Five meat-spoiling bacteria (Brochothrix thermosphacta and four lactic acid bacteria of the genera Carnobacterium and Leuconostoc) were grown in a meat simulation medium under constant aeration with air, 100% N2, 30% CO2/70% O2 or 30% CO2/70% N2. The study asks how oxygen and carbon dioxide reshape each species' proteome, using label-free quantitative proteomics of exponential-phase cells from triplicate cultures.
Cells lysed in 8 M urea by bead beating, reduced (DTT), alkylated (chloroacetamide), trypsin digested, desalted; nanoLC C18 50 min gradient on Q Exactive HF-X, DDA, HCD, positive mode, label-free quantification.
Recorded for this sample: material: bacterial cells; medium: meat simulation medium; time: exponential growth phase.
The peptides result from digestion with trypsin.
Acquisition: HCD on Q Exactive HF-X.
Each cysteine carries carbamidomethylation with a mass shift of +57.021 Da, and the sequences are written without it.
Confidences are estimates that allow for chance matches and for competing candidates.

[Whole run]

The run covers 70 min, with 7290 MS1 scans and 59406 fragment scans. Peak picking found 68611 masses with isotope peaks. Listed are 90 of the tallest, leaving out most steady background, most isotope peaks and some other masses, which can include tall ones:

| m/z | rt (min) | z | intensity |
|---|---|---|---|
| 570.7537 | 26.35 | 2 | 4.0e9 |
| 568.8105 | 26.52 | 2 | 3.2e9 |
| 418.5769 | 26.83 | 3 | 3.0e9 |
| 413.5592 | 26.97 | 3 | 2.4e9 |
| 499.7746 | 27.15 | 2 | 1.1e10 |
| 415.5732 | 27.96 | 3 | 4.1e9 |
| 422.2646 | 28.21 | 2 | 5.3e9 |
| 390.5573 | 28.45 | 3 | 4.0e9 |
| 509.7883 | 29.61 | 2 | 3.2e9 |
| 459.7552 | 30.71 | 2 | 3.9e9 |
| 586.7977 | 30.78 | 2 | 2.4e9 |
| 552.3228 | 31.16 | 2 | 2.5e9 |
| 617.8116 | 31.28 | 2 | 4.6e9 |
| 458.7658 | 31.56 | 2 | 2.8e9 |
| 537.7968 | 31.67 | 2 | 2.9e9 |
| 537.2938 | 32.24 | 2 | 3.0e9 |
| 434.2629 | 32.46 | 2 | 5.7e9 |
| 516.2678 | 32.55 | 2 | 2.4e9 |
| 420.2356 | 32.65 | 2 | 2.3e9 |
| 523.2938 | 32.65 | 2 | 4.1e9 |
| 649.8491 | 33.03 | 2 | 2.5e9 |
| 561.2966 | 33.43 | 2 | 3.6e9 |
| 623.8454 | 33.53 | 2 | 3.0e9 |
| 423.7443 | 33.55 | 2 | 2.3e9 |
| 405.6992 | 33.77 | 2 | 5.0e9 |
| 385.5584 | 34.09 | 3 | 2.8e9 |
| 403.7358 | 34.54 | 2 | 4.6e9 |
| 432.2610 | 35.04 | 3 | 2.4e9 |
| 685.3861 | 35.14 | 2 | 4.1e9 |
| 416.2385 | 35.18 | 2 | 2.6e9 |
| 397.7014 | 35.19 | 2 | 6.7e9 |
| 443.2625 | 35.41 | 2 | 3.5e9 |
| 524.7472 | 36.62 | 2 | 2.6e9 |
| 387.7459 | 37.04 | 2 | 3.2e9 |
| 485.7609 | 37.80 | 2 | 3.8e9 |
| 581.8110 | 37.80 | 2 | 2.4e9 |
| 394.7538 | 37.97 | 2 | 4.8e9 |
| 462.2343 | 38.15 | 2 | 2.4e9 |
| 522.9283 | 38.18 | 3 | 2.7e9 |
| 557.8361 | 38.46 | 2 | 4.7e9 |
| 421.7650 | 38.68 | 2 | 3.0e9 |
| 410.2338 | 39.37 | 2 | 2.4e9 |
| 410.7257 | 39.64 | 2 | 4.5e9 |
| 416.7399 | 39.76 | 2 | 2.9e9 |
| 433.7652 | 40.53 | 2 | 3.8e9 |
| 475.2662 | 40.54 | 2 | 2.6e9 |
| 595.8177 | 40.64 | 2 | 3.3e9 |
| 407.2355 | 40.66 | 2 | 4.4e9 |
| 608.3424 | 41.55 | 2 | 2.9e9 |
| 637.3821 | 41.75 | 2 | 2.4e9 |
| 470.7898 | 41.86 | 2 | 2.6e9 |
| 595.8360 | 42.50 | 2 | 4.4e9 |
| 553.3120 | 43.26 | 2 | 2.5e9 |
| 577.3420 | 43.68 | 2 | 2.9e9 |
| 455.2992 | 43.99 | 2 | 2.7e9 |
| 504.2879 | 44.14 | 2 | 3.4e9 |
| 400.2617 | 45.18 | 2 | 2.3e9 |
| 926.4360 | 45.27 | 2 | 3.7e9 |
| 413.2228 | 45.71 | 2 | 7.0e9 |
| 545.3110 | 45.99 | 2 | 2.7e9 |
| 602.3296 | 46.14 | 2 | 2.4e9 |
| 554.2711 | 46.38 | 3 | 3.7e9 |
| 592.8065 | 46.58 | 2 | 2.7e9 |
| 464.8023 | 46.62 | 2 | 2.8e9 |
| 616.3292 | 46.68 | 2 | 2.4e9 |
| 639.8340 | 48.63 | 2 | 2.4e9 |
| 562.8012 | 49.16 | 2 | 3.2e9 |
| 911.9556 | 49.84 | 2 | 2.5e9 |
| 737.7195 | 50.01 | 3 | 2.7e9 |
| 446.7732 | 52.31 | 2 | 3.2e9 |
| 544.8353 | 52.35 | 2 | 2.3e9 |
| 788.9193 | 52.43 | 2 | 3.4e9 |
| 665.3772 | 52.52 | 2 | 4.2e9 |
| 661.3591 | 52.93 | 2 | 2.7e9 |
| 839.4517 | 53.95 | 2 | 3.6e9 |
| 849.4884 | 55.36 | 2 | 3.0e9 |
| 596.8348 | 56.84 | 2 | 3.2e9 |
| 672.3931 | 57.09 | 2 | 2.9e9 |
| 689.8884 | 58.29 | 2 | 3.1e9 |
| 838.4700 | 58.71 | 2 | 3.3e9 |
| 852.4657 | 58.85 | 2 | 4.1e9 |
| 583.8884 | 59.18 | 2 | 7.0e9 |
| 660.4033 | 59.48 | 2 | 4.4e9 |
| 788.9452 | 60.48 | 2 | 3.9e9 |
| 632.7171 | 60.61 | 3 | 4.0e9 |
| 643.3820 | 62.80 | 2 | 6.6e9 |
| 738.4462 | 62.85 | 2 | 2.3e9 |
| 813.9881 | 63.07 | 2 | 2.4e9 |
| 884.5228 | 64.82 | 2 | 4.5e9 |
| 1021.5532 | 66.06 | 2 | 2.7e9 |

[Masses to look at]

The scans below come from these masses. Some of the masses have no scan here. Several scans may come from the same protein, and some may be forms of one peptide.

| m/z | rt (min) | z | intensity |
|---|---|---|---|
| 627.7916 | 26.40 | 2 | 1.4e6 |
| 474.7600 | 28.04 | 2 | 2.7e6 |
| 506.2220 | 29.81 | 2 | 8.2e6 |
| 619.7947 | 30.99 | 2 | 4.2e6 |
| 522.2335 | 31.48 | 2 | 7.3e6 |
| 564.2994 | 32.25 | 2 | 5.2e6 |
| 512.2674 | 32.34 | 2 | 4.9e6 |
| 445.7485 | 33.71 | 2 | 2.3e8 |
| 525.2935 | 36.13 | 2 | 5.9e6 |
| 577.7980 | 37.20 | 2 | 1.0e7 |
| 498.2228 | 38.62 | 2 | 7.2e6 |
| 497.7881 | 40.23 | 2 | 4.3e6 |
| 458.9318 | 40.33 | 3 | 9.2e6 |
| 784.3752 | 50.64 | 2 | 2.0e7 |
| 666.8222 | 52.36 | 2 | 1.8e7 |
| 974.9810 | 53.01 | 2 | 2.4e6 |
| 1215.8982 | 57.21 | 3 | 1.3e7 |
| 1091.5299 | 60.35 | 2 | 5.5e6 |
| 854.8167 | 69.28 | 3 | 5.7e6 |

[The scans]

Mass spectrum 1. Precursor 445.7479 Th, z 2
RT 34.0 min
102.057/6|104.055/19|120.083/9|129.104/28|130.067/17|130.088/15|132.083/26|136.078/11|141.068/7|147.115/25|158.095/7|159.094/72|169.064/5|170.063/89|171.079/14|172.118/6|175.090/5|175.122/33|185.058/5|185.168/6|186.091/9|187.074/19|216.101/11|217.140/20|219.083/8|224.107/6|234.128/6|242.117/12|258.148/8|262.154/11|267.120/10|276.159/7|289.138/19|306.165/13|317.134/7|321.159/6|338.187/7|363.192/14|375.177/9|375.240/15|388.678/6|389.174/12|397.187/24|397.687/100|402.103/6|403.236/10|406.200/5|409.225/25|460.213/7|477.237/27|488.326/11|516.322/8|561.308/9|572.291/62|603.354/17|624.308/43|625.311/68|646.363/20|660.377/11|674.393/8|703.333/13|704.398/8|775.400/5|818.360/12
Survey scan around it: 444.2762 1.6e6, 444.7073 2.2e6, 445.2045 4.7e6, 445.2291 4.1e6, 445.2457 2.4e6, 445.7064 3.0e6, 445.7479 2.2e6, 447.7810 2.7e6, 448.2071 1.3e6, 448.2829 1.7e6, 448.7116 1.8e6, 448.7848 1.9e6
Putative IDs:
  ANTSILDR picked at isotope +1 [fair]
Assigned peaks: a(2) (158.095), b(2)-NH3 (169.064), y(1) (175.122), b(2) (186.091), y(3) (403.236), y(4) (516.322), y(5) (603.354), y(6) (704.398)

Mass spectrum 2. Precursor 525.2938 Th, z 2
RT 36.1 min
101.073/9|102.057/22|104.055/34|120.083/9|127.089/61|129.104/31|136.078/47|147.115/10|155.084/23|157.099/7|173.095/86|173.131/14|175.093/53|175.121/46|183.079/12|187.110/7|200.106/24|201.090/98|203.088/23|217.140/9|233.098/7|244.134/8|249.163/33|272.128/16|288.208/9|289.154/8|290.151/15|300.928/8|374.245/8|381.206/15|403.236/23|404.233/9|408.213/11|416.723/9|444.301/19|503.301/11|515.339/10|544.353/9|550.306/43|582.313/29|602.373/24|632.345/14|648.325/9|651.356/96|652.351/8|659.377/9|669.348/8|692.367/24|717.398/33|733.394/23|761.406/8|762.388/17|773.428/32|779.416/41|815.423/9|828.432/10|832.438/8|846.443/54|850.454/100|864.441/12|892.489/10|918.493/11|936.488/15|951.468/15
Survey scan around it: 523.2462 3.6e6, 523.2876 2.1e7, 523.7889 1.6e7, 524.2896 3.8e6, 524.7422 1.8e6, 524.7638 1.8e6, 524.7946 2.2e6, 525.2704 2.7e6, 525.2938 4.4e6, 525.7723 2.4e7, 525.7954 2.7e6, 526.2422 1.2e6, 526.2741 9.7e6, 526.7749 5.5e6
Putative IDs:
  IYNDGIQVK [good]
Assigned peaks: immonium Q (101.073), y(1)-H2O (129.104), immonium Y (136.078), y(1) (147.115), a(2) (249.163), y(3) (374.245), y(5) (544.353), y(6) (659.377), y(7) (773.428), y(8)-H2O (918.493), y(8) (936.488)
Apparently also in the isolation window: VSMTEVAGTR, 2+, precursor 525.78. Ions: y(1) (175.121), b(2) (187.110), y(4) (404.233), y(5) (503.301), y(6) (632.345), y(7) (733.394), y(8) (864.441), y(9) (951.468)

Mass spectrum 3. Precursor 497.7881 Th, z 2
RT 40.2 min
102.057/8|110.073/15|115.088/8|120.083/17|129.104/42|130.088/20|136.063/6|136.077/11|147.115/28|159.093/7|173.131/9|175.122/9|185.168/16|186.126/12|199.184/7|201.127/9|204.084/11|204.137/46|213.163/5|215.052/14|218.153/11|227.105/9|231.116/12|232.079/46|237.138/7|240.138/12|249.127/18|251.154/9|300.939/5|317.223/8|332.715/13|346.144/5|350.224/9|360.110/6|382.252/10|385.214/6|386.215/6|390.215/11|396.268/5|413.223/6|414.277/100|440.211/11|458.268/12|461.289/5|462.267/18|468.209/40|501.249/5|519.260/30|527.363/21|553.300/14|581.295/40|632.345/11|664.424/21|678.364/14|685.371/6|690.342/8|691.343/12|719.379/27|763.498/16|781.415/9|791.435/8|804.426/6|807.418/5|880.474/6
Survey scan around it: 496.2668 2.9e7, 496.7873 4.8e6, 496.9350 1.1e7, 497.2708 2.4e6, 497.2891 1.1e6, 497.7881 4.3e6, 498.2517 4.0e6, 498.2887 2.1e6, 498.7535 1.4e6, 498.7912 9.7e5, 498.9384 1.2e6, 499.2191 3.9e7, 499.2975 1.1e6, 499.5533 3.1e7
Putative IDs:
  (-17.03)-QLNELPLGK [firm]
Assigned peaks: immonium E (102.057), y(1)-H2O (129.104), y(1)-NH3 (130.088), y(1) (147.115), y(2)-H2O (186.126), y(2) (204.137), y(3) (317.223), y(4)-H2O (396.268), y(4) (414.277), y(5) (527.363), b(7) (791.435)
Apparently also in the isolation window: EFSLENTR, 2+, precursor 498.25. Ions: y(1) (175.122), y(3) (390.215), y(4) (519.260), y(5) (632.345), y(6) (719.379)

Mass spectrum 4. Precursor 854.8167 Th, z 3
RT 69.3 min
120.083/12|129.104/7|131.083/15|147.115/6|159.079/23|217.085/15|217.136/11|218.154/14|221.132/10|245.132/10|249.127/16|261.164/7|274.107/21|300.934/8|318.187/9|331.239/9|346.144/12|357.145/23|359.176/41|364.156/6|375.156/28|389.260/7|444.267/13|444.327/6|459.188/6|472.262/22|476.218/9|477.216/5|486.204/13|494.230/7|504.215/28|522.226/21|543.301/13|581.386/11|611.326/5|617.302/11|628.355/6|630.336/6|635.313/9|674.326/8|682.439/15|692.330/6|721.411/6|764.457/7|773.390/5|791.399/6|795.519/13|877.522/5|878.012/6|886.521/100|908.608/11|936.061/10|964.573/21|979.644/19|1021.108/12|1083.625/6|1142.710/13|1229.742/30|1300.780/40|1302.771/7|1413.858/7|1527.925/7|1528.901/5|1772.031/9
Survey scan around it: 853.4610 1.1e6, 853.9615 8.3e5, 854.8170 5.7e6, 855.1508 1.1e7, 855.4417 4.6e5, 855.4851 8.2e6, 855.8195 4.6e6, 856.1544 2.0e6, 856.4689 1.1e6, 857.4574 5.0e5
Putative IDs:
  SADTFLGVPFNIASYALLTHLIAK [firm]
Assigned peaks: immonium F (120.083), y(1)-H2O (129.104), a(2) (131.083), y(1) (147.115), b(2) (159.079), int. DT (217.085), int. PF-CO (217.136), y(2) (218.154), int. TF-CO (221.132), int. PF (245.132), int. TF (249.127), int. FL (261.164), b(3) (274.107), int. FLG (318.187), y(3) (331.239), int. DTF-H2O (346.144), b(4)-H2O (357.145), int. PFN (359.176), int. DTF (364.156), b(4) (375.156), y(7)-H2O++ (389.260), y(4) (444.327), int. PFNI (472.262), a(5) (494.230), b(5)-H2O (504.215), b(5) (522.226), int. PFNIA (543.301), y(5) (581.386), b(6)-H2O (617.302), int. PFNIAS (630.336), b(6) (635.313), b(7)-H2O (674.326), y(6) (682.439), b(7) (692.330), y(14)++ (764.457), b(8)-H2O (773.390), b(8) (791.399), y(7) (795.519), y(16)-H2O++ (877.522), y(16)-NH3++ (878.012), y(16)++ (886.521), y(8) (908.608), y(17)++ (936.061), y(18)++ (964.573), y(9) (979.644), y(19)++ (1021.108), y(10) (1142.710), y(11) (1229.742), y(12) (1300.780), y(13) (1413.858), y(14) (1527.925), y(16) (1772.031)

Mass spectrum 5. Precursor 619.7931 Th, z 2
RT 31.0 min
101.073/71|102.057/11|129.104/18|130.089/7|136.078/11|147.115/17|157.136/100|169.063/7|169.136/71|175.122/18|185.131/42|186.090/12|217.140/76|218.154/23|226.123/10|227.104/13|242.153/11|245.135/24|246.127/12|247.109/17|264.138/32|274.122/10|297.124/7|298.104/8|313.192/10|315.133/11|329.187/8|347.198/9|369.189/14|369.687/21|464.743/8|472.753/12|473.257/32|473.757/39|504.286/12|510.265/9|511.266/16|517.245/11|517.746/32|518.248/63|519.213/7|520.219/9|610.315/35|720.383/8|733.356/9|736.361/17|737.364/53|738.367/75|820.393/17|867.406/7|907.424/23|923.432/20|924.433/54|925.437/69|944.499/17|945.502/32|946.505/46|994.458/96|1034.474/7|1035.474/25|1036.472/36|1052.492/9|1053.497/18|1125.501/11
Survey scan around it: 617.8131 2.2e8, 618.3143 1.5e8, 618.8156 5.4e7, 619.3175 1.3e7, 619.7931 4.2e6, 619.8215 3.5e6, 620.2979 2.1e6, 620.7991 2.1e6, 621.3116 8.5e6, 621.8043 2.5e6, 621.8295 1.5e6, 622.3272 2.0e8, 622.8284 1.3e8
Putative IDs:
  LMSSSNDTIDR [good]
Assigned peaks: y(1) (175.122), a(2) (217.140), b(2) (245.135), y(4) (504.286), y(6) (733.356), y(7) (820.393), y(8) (907.424), y(9) (994.458), y(10) (1125.501)

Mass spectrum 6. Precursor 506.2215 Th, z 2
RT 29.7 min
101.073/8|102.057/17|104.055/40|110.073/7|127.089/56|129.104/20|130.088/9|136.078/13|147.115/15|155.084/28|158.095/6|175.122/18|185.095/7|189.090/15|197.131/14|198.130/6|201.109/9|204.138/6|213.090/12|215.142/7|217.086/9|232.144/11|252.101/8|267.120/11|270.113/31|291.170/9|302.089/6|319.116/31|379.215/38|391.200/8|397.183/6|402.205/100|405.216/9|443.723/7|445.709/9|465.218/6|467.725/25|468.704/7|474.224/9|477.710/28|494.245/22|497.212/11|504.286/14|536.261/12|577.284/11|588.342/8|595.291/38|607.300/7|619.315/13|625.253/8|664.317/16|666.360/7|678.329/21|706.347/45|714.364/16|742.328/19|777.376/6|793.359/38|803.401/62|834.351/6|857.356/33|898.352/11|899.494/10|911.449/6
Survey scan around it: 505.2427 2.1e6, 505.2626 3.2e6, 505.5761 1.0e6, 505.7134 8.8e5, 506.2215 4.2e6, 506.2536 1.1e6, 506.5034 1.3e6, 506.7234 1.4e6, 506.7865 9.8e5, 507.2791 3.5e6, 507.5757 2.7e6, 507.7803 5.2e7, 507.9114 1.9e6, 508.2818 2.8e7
Putative IDs:
  GPDM(+15.99)TDFGR [firm]
Assigned peaks: immonium M (104.055), a(2) (127.089), b(2) (155.084), y(1)-NH3 (158.095), y(1) (175.122), y(2) (232.144), b(3)-H2O (252.101), b(3) (270.113), y(3) (379.215), y(8)-CH4SO++ (445.709), y(8)-H2O++ (468.704), prec-CH4SO++ (474.224), y(8)++ (477.710), y(4) (494.245), prec-H2O++ (497.212), y(5)-H2O (577.284), y(5) (595.291), y(6)-CH4SO (678.329), y(6) (742.328), y(7)-CH4SO (793.359), y(7) (857.356)

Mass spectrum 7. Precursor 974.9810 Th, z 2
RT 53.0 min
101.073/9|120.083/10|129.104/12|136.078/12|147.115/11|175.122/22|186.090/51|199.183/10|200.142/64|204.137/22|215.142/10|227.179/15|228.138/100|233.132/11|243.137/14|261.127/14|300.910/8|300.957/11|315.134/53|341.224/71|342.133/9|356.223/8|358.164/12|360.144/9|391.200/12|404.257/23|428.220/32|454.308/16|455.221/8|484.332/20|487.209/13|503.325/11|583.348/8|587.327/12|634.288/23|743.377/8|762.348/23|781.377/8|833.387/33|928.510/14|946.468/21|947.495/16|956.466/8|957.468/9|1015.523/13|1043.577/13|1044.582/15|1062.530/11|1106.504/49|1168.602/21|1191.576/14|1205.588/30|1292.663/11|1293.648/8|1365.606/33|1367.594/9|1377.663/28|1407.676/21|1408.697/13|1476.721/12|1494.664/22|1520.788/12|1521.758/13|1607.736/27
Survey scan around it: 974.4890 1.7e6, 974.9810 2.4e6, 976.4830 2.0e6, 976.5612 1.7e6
Putative IDs:
  NIILECVCLAQNESER picked at isotope +1 [firm]
Assigned peaks: immonium Q (101.073), y(1) (175.122), int. II-CO (199.183), a(2) (200.142), int. LE-CO (215.142), int. II (227.179), b(2) (228.138), int. LE (243.137), b(3) (341.224), int. ILE (356.223), y(3) (391.200), b(4) (454.308), b(5) (583.348), y(5) (634.288), b(6) (743.377), y(6) (762.348), y(7) (833.387), y(8) (946.468), y(9) (1106.504), b(10)-H2O (1168.602), y(10) (1205.588), y(11) (1365.606), y(12) (1494.664), y(13) (1607.736)

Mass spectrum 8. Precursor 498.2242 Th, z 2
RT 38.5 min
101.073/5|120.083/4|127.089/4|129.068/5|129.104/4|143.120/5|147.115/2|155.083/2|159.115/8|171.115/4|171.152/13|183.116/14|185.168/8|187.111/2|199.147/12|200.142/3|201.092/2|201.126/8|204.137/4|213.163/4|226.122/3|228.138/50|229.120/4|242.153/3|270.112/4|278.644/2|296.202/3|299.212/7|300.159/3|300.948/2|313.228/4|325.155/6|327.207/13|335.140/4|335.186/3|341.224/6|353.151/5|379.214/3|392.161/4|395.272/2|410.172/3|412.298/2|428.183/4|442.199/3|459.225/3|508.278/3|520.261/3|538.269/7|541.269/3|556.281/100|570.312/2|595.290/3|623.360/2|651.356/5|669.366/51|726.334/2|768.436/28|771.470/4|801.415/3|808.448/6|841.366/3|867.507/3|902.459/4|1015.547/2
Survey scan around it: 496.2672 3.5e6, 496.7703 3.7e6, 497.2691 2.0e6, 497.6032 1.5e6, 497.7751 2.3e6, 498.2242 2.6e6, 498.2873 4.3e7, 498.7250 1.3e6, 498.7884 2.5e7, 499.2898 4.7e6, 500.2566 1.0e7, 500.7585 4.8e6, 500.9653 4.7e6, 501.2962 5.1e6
Compared with scan 6, the neutral mass is about 15.99 Da lighter. Recurring here: that scan's b(2), b(3), y(3) and y(5). Moved by the same mass: scan 6's y(6) to 726.334, y(7) to 841.366.
Putative IDs:
  GPDMTDFGR [good]
Assigned peaks: immonium F (120.083), a(2) (127.089), b(2) (155.083), b(3) (270.112), y(3) (379.214), y(5) (595.290), y(6) (726.334), y(7) (841.366)

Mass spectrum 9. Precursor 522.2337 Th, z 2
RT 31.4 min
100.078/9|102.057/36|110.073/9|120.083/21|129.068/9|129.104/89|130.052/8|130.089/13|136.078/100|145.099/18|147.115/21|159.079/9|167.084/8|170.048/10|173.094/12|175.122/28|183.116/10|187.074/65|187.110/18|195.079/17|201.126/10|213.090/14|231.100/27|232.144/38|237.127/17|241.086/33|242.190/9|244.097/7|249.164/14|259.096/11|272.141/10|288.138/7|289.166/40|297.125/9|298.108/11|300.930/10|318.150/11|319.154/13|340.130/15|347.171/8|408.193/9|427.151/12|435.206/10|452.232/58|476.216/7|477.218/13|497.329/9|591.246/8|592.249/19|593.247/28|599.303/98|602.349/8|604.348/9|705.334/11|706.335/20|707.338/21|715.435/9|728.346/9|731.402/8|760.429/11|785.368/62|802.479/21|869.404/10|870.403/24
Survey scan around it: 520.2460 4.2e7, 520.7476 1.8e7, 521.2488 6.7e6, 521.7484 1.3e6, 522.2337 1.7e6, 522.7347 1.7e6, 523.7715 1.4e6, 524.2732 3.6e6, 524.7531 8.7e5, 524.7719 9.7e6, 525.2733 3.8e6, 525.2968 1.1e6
Putative IDs:
  EEGEFYNR [firm]
Assigned peaks: a(1) (102.057), immonium F (120.083), immonium Y (136.078), int. EG-CO (159.079), y(1) (175.122), int. EG (187.074), a(2) (231.100), b(2)-H2O (241.086), b(2) (259.096), y(2)-NH3 (272.141), y(2) (289.166), b(3)-H2O (298.108), b(4)-H2O (427.151), y(3)-NH3 (435.206), y(3) (452.232), y(4) (599.303), y(5) (728.346), y(6) (785.368)

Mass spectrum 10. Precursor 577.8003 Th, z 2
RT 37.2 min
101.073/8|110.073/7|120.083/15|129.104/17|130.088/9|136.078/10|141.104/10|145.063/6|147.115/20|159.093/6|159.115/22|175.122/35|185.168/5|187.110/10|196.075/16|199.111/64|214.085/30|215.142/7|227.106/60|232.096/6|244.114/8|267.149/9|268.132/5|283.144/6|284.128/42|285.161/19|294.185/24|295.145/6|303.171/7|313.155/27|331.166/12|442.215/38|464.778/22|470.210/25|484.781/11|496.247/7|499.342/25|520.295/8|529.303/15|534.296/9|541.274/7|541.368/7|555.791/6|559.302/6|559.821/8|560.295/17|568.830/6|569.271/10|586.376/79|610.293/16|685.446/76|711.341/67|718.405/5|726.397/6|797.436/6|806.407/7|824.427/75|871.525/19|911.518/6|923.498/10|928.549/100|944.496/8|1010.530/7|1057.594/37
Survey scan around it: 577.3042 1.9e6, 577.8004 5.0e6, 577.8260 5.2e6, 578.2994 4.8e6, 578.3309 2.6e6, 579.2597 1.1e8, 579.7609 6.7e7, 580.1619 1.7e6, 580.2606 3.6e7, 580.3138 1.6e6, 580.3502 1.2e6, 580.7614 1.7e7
Putative IDs:
  GSSVITNSDFK [good]
Assigned peaks: immonium F (120.083), y(1)-H2O (129.104), y(1)-NH3 (130.088), b(2) (145.063), y(1) (147.115), b(3)-H2O (214.085), b(3) (232.096), y(2) (294.185), a(4) (303.171), b(4)-H2O (313.155), b(4) (331.166), y(4) (496.247), y(5) (610.293), y(6) (711.341), y(7) (824.427), y(8) (923.498), y(9) (1010.530)

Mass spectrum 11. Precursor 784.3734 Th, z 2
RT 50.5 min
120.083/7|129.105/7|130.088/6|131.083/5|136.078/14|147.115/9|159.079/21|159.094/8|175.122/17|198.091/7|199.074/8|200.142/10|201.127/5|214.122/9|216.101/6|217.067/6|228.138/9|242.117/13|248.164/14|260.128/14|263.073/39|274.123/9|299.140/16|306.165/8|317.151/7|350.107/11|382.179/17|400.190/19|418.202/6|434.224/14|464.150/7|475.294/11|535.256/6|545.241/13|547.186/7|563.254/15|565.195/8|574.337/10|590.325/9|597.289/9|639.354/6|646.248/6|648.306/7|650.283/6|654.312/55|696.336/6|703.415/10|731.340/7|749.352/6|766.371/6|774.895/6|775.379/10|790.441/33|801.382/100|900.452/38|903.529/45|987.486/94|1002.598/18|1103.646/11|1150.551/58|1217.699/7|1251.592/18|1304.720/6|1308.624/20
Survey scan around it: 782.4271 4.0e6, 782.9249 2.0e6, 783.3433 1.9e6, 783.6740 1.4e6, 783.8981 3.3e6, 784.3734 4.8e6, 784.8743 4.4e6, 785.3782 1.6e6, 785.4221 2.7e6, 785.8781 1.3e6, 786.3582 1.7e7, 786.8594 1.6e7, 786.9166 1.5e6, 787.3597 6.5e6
Putative IDs:
  TGTGTYSVFGYQMR [firm]
Assigned peaks: immonium F (120.083), a(2) (131.083), immonium Y (136.078), b(2) (159.079), y(1) (175.122), int. GTG-H2O (198.091), int. GTG (216.101), b(3)-H2O (242.117), b(3) (260.128), b(4)-H2O (299.140), y(2) (306.165), b(4) (317.151), b(5)-H2O (400.190), b(5) (418.202), y(3) (434.224), b(6)-H2O (563.254), y(4) (597.289), b(7)-H2O (650.283), y(5) (654.312), y(12)-H2O++ (696.336), b(8)-H2O (749.352), y(6) (801.382), y(7) (900.452), y(8) (987.486), y(9) (1150.551), y(10) (1251.592), y(11) (1308.624)

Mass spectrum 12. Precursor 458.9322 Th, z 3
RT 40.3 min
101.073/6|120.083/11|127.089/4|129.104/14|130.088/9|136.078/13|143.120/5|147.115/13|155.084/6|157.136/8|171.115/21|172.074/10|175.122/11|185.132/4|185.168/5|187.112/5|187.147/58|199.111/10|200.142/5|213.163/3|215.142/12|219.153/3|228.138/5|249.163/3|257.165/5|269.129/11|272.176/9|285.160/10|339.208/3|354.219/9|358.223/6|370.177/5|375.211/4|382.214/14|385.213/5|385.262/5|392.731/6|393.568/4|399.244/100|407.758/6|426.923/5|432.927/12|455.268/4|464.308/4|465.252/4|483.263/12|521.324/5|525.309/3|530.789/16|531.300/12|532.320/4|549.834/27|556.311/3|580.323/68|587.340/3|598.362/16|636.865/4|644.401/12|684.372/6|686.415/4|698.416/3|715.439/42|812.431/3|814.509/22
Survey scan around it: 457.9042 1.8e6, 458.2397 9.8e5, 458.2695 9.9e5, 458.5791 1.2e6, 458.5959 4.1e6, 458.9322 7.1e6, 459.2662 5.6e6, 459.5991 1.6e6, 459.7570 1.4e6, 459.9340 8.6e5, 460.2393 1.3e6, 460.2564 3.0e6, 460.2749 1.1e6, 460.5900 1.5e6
Putative IDs:
  TIVFENREPLR picked at isotope +1 [firm]
Assigned peaks: immonium F (120.083), y(1) (175.122), a(2) (187.147), b(2) (215.142), y(3) (385.262), y(6)++ (392.731), y(8)++ (530.789), y(9)++ (580.323), y(10)++ (636.865)

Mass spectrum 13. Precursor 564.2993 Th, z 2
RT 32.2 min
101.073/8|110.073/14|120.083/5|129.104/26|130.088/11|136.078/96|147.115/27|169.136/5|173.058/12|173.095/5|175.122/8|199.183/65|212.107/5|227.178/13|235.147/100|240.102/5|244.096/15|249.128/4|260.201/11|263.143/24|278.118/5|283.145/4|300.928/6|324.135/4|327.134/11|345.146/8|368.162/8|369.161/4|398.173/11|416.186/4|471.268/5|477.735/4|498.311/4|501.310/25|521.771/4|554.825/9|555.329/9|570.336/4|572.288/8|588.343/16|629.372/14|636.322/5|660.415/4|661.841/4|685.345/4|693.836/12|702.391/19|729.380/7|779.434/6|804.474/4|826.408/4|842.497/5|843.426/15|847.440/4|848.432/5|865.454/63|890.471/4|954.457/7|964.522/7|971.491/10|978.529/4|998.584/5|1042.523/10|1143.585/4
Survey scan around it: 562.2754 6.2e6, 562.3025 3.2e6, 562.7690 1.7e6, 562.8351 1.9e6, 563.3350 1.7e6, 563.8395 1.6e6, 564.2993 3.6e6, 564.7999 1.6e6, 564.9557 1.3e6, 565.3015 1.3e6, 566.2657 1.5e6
Putative IDs:
  YVYNSPGTVK [firm]
Assigned peaks: y(1)-H2O (129.104), y(1)-NH3 (130.088), immonium Y (136.078), y(1) (147.115), a(2) (235.147), b(2) (263.143), int. YN (278.118), y(5) (501.310), y(6)-H2O (570.336), y(6) (588.343), y(7) (702.391), y(8)-H2O (847.440), y(8)-NH3 (848.432), y(8) (865.454), y(9) (964.522)

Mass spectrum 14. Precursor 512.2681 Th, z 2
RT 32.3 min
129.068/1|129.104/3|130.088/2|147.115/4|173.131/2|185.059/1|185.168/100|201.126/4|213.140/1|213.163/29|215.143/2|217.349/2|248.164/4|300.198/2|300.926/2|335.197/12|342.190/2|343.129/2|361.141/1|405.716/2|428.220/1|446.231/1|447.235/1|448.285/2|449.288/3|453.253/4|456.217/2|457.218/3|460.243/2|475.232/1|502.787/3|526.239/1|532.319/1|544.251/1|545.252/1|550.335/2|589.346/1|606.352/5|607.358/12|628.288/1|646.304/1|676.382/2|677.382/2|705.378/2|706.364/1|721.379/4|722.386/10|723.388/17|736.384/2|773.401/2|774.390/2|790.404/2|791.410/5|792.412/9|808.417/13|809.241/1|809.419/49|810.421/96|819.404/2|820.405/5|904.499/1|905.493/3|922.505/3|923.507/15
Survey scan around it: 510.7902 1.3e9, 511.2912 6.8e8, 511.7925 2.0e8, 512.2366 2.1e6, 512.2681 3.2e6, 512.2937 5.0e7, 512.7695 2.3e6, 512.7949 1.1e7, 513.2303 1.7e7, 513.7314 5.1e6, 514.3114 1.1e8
Putative IDs:
  TNFENVATK [good]
Assigned peaks: y(1)-NH3 (130.088), y(1) (147.115), y(4)-NH3++ (201.126), y(2) (248.164), y(5) (532.319), y(7)-H2O (790.404), y(7) (808.417)

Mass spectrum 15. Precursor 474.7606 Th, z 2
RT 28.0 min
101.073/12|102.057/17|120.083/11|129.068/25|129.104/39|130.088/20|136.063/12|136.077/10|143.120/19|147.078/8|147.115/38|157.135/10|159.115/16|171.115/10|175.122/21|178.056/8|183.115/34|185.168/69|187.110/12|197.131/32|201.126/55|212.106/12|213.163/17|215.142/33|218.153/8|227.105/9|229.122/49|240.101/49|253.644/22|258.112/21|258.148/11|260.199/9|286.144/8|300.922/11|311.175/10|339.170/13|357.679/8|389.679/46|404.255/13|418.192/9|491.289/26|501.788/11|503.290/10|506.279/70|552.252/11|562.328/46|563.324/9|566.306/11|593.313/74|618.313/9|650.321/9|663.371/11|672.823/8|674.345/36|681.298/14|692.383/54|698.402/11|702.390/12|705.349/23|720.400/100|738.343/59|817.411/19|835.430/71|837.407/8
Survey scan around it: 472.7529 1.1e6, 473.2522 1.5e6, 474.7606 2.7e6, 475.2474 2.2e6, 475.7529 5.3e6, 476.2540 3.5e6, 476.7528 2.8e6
Putative IDs:
  LDGTASGSLK [firm]
Assigned peaks: y(1)-H2O (129.104), y(1)-NH3 (130.088), y(1) (147.115), a(2) (201.126), b(2) (229.122), a(3) (258.148), y(2) (260.199), b(3) (286.144), y(4) (404.255), y(5) (491.289), y(6) (562.328), y(7) (663.371), y(8)-H2O (702.390), y(8) (720.400), y(9)-H2O (817.411), y(9) (835.430)

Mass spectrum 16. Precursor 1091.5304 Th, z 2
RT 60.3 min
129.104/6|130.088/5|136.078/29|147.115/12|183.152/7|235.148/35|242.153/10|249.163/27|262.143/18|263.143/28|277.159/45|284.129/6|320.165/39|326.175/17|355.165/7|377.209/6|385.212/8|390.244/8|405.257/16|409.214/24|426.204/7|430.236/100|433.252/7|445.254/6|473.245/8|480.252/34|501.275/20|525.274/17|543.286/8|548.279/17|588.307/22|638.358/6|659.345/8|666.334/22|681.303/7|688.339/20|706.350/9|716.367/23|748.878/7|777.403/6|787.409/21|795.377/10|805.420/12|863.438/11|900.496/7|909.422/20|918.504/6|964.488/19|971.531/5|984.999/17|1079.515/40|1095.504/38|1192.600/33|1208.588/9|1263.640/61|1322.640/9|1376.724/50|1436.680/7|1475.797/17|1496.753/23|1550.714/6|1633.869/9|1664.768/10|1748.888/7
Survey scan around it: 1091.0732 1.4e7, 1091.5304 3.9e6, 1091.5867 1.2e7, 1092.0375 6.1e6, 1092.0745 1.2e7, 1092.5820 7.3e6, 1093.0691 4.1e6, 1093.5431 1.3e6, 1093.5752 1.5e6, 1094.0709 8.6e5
Putative IDs:
  YLLQNNNNIWNEWAFDK [good]
Assigned peaks: y(1)-H2O (129.104), y(1)-NH3 (130.088), immonium Y (136.078), y(1) (147.115), a(2) (249.163), y(2) (262.143), b(2) (277.159), b(3) (390.244), y(3) (409.214), y(4) (480.252), b(4)-NH3 (501.275), y(5) (666.334), y(6) (795.377), y(7) (909.422), y(8) (1095.504), y(9) (1208.588), y(10) (1322.640), y(11) (1436.680), y(12) (1550.714), y(13) (1664.768)
Apparently also in the isolation window: YVGLDGTVIAIDTFGASAPGEK, 2+, precursor 1091.07. Ions: b(2) (263.143), b(3) (320.165), y(4) (430.236), b(4) (433.252), b(5) (548.279), y(6) (588.307), y(7) (659.345), b(7) (706.350), y(8) (716.367), b(8) (805.420), y(9) (863.438), b(9) (918.504), y(10) (964.488), y(11) (1079.515), y(12) (1192.600), y(13) (1263.640), y(14) (1376.724), y(15) (1475.797), y(17) (1633.869), y(18) (1748.888)

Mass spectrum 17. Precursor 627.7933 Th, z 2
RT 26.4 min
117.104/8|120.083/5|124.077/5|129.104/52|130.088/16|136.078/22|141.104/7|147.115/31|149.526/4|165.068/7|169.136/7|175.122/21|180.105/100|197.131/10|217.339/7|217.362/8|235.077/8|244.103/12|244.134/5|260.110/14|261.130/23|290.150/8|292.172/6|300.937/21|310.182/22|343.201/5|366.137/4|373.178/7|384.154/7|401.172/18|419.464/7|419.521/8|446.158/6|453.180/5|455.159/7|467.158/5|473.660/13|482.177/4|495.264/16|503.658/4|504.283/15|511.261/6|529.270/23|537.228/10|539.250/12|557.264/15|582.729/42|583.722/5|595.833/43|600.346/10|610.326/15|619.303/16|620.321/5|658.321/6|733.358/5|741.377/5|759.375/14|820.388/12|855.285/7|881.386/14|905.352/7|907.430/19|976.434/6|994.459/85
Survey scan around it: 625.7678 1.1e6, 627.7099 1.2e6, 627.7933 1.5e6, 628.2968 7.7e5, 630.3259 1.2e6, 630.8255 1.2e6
Against scan 5, the neutral mass is about 16.00 Da heavier. Recurring here: that scan's y(1), y(4), y(6), y(7), y(8) and y(9). Shifted by that mass: scan 5's b(2) to 261.130.
Putative IDs:
  LM(+15.99)SSSNDTIDR [firm]
Assigned peaks: y(1) (175.122), b(2)-CH4SO (197.131), b(2) (261.130), y(2) (290.150), y(4) (504.283), y(5) (619.303), y(6) (733.358), y(7) (820.388), y(8) (907.430), y(9)-H2O (976.434), y(9) (994.459)

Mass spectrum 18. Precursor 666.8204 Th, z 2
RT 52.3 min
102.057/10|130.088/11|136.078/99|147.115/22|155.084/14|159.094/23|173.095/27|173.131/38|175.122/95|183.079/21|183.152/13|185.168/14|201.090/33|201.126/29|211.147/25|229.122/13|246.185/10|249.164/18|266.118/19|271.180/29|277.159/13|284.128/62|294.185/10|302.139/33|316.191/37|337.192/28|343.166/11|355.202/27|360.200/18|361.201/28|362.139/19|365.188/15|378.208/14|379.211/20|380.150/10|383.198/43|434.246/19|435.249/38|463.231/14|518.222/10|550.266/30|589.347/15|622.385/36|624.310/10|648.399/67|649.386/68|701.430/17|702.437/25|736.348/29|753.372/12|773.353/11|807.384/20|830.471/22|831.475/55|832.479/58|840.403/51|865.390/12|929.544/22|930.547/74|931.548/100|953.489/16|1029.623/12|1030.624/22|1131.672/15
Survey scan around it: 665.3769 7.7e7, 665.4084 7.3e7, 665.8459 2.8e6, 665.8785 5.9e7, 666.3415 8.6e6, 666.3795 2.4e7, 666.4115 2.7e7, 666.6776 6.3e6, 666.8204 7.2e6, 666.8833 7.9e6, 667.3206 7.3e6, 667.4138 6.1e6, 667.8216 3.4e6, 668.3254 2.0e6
Putative IDs:
  ESYLSEMAQFK [firm]
Assigned peaks: a(1) (102.057), y(1)-NH3 (130.088), immonium Y (136.078), y(1) (147.115), y(2)-NH3 (277.159), y(2) (294.185), b(3)-H2O (362.139), b(3) (380.150), y(9)-NH3++ (550.266), y(6)-NH3 (736.348), y(6) (753.372), y(7) (840.403), y(8) (953.489)
Apparently also in the isolation window: EATVVELNDLVK, 2+, precursor 665.38. Ions: b(2) (201.090), y(2) (246.185), b(3) (302.139), y(6) (701.430), y(7) (830.471), y(8) (929.544)

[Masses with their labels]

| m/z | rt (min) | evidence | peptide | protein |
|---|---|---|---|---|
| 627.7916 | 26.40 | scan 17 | LM(+15.99)SSSNDTIDR | Phage tail protein (A0A291BVX9) |
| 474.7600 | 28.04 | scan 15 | LDGTASGSLK | Phage tail protein (A0A291BVX9) |
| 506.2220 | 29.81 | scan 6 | GPDM(+15.99)TDFGR | thyA |
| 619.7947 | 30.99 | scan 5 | LMSSSNDTIDR | Phage tail protein (A0A291BVX9) |
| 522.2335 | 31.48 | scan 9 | EEGEFYNR | Carbon-nitrogen family hydrolase (A0A1D2L762) |
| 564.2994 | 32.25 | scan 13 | YVYNSPGTVK | Phage tail protein (A0A291BVX9) |
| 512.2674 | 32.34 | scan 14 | TNFENVATK | Carbon-nitrogen family hydrolase (A0A1D2L762) |
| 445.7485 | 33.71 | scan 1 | ANTSILDR picked at isotope +1 (uncertain) | frr, if the peptide is right |
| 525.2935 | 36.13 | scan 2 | IYNDGIQVK | Phage tail protein (A0A291BVX9) |
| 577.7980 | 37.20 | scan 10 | GSSVITNSDFK | NAD(P)/FAD-dependent oxidoreductase (A0A1D2KPG2) |
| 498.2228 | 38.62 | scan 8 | GPDMTDFGR | thyA |
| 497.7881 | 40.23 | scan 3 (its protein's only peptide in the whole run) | (-17.03)-QLNELPLGK | mraZ (rests on one peptide) |
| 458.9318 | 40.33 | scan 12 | TIVFENREPLR picked at isotope +1 | NAD(P)/FAD-dependent oxidoreductase (A0A1D2KPG2) |
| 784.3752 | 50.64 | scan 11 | TGTGTYSVFGYQMR | thyA |
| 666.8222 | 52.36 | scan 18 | ESYLSEMAQFK | thyA |
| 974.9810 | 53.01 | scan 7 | NIILECVCLAQNESER picked at isotope +1 | Phage tail protein (A0A291BVX9) |
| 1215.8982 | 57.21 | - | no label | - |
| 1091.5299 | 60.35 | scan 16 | YLLQNNNNIWNEWAFDK | thyA |
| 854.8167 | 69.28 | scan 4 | SADTFLGVPFNIASYALLTHLIAK | thyA |

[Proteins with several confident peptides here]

- Scans 2, 5, 7, 13, 15 and 17: 5 peptides of Phage tail protein (CNY62_02420, A0A291BVX9). These scans cover residues 54-69, 226-244, 328-337 and 562-572 of its 674 residues.
- Scans 4, 6, 8, 11, 16 and 18: 5 peptides of Thymidylate synthase (thyA, A0A1D2KV23). These scans cover residues 27-40, 76-92, 101-109, 119-129 and 222-245 of its 319 residues.
- Scans 9 and 14: 2 peptides of Carbon-nitrogen family hydrolase (CNY62_01700, A0A1D2L762). These scans cover residues 17-25 and 87-94 of its 262 residues.
- Scans 10 and 12: 2 peptides of NAD(P)/FAD-dependent oxidoreductase (CNY62_03435, A0A1D2KPG2). These scans cover residues 88-98 and 259-269 of its 404 residues.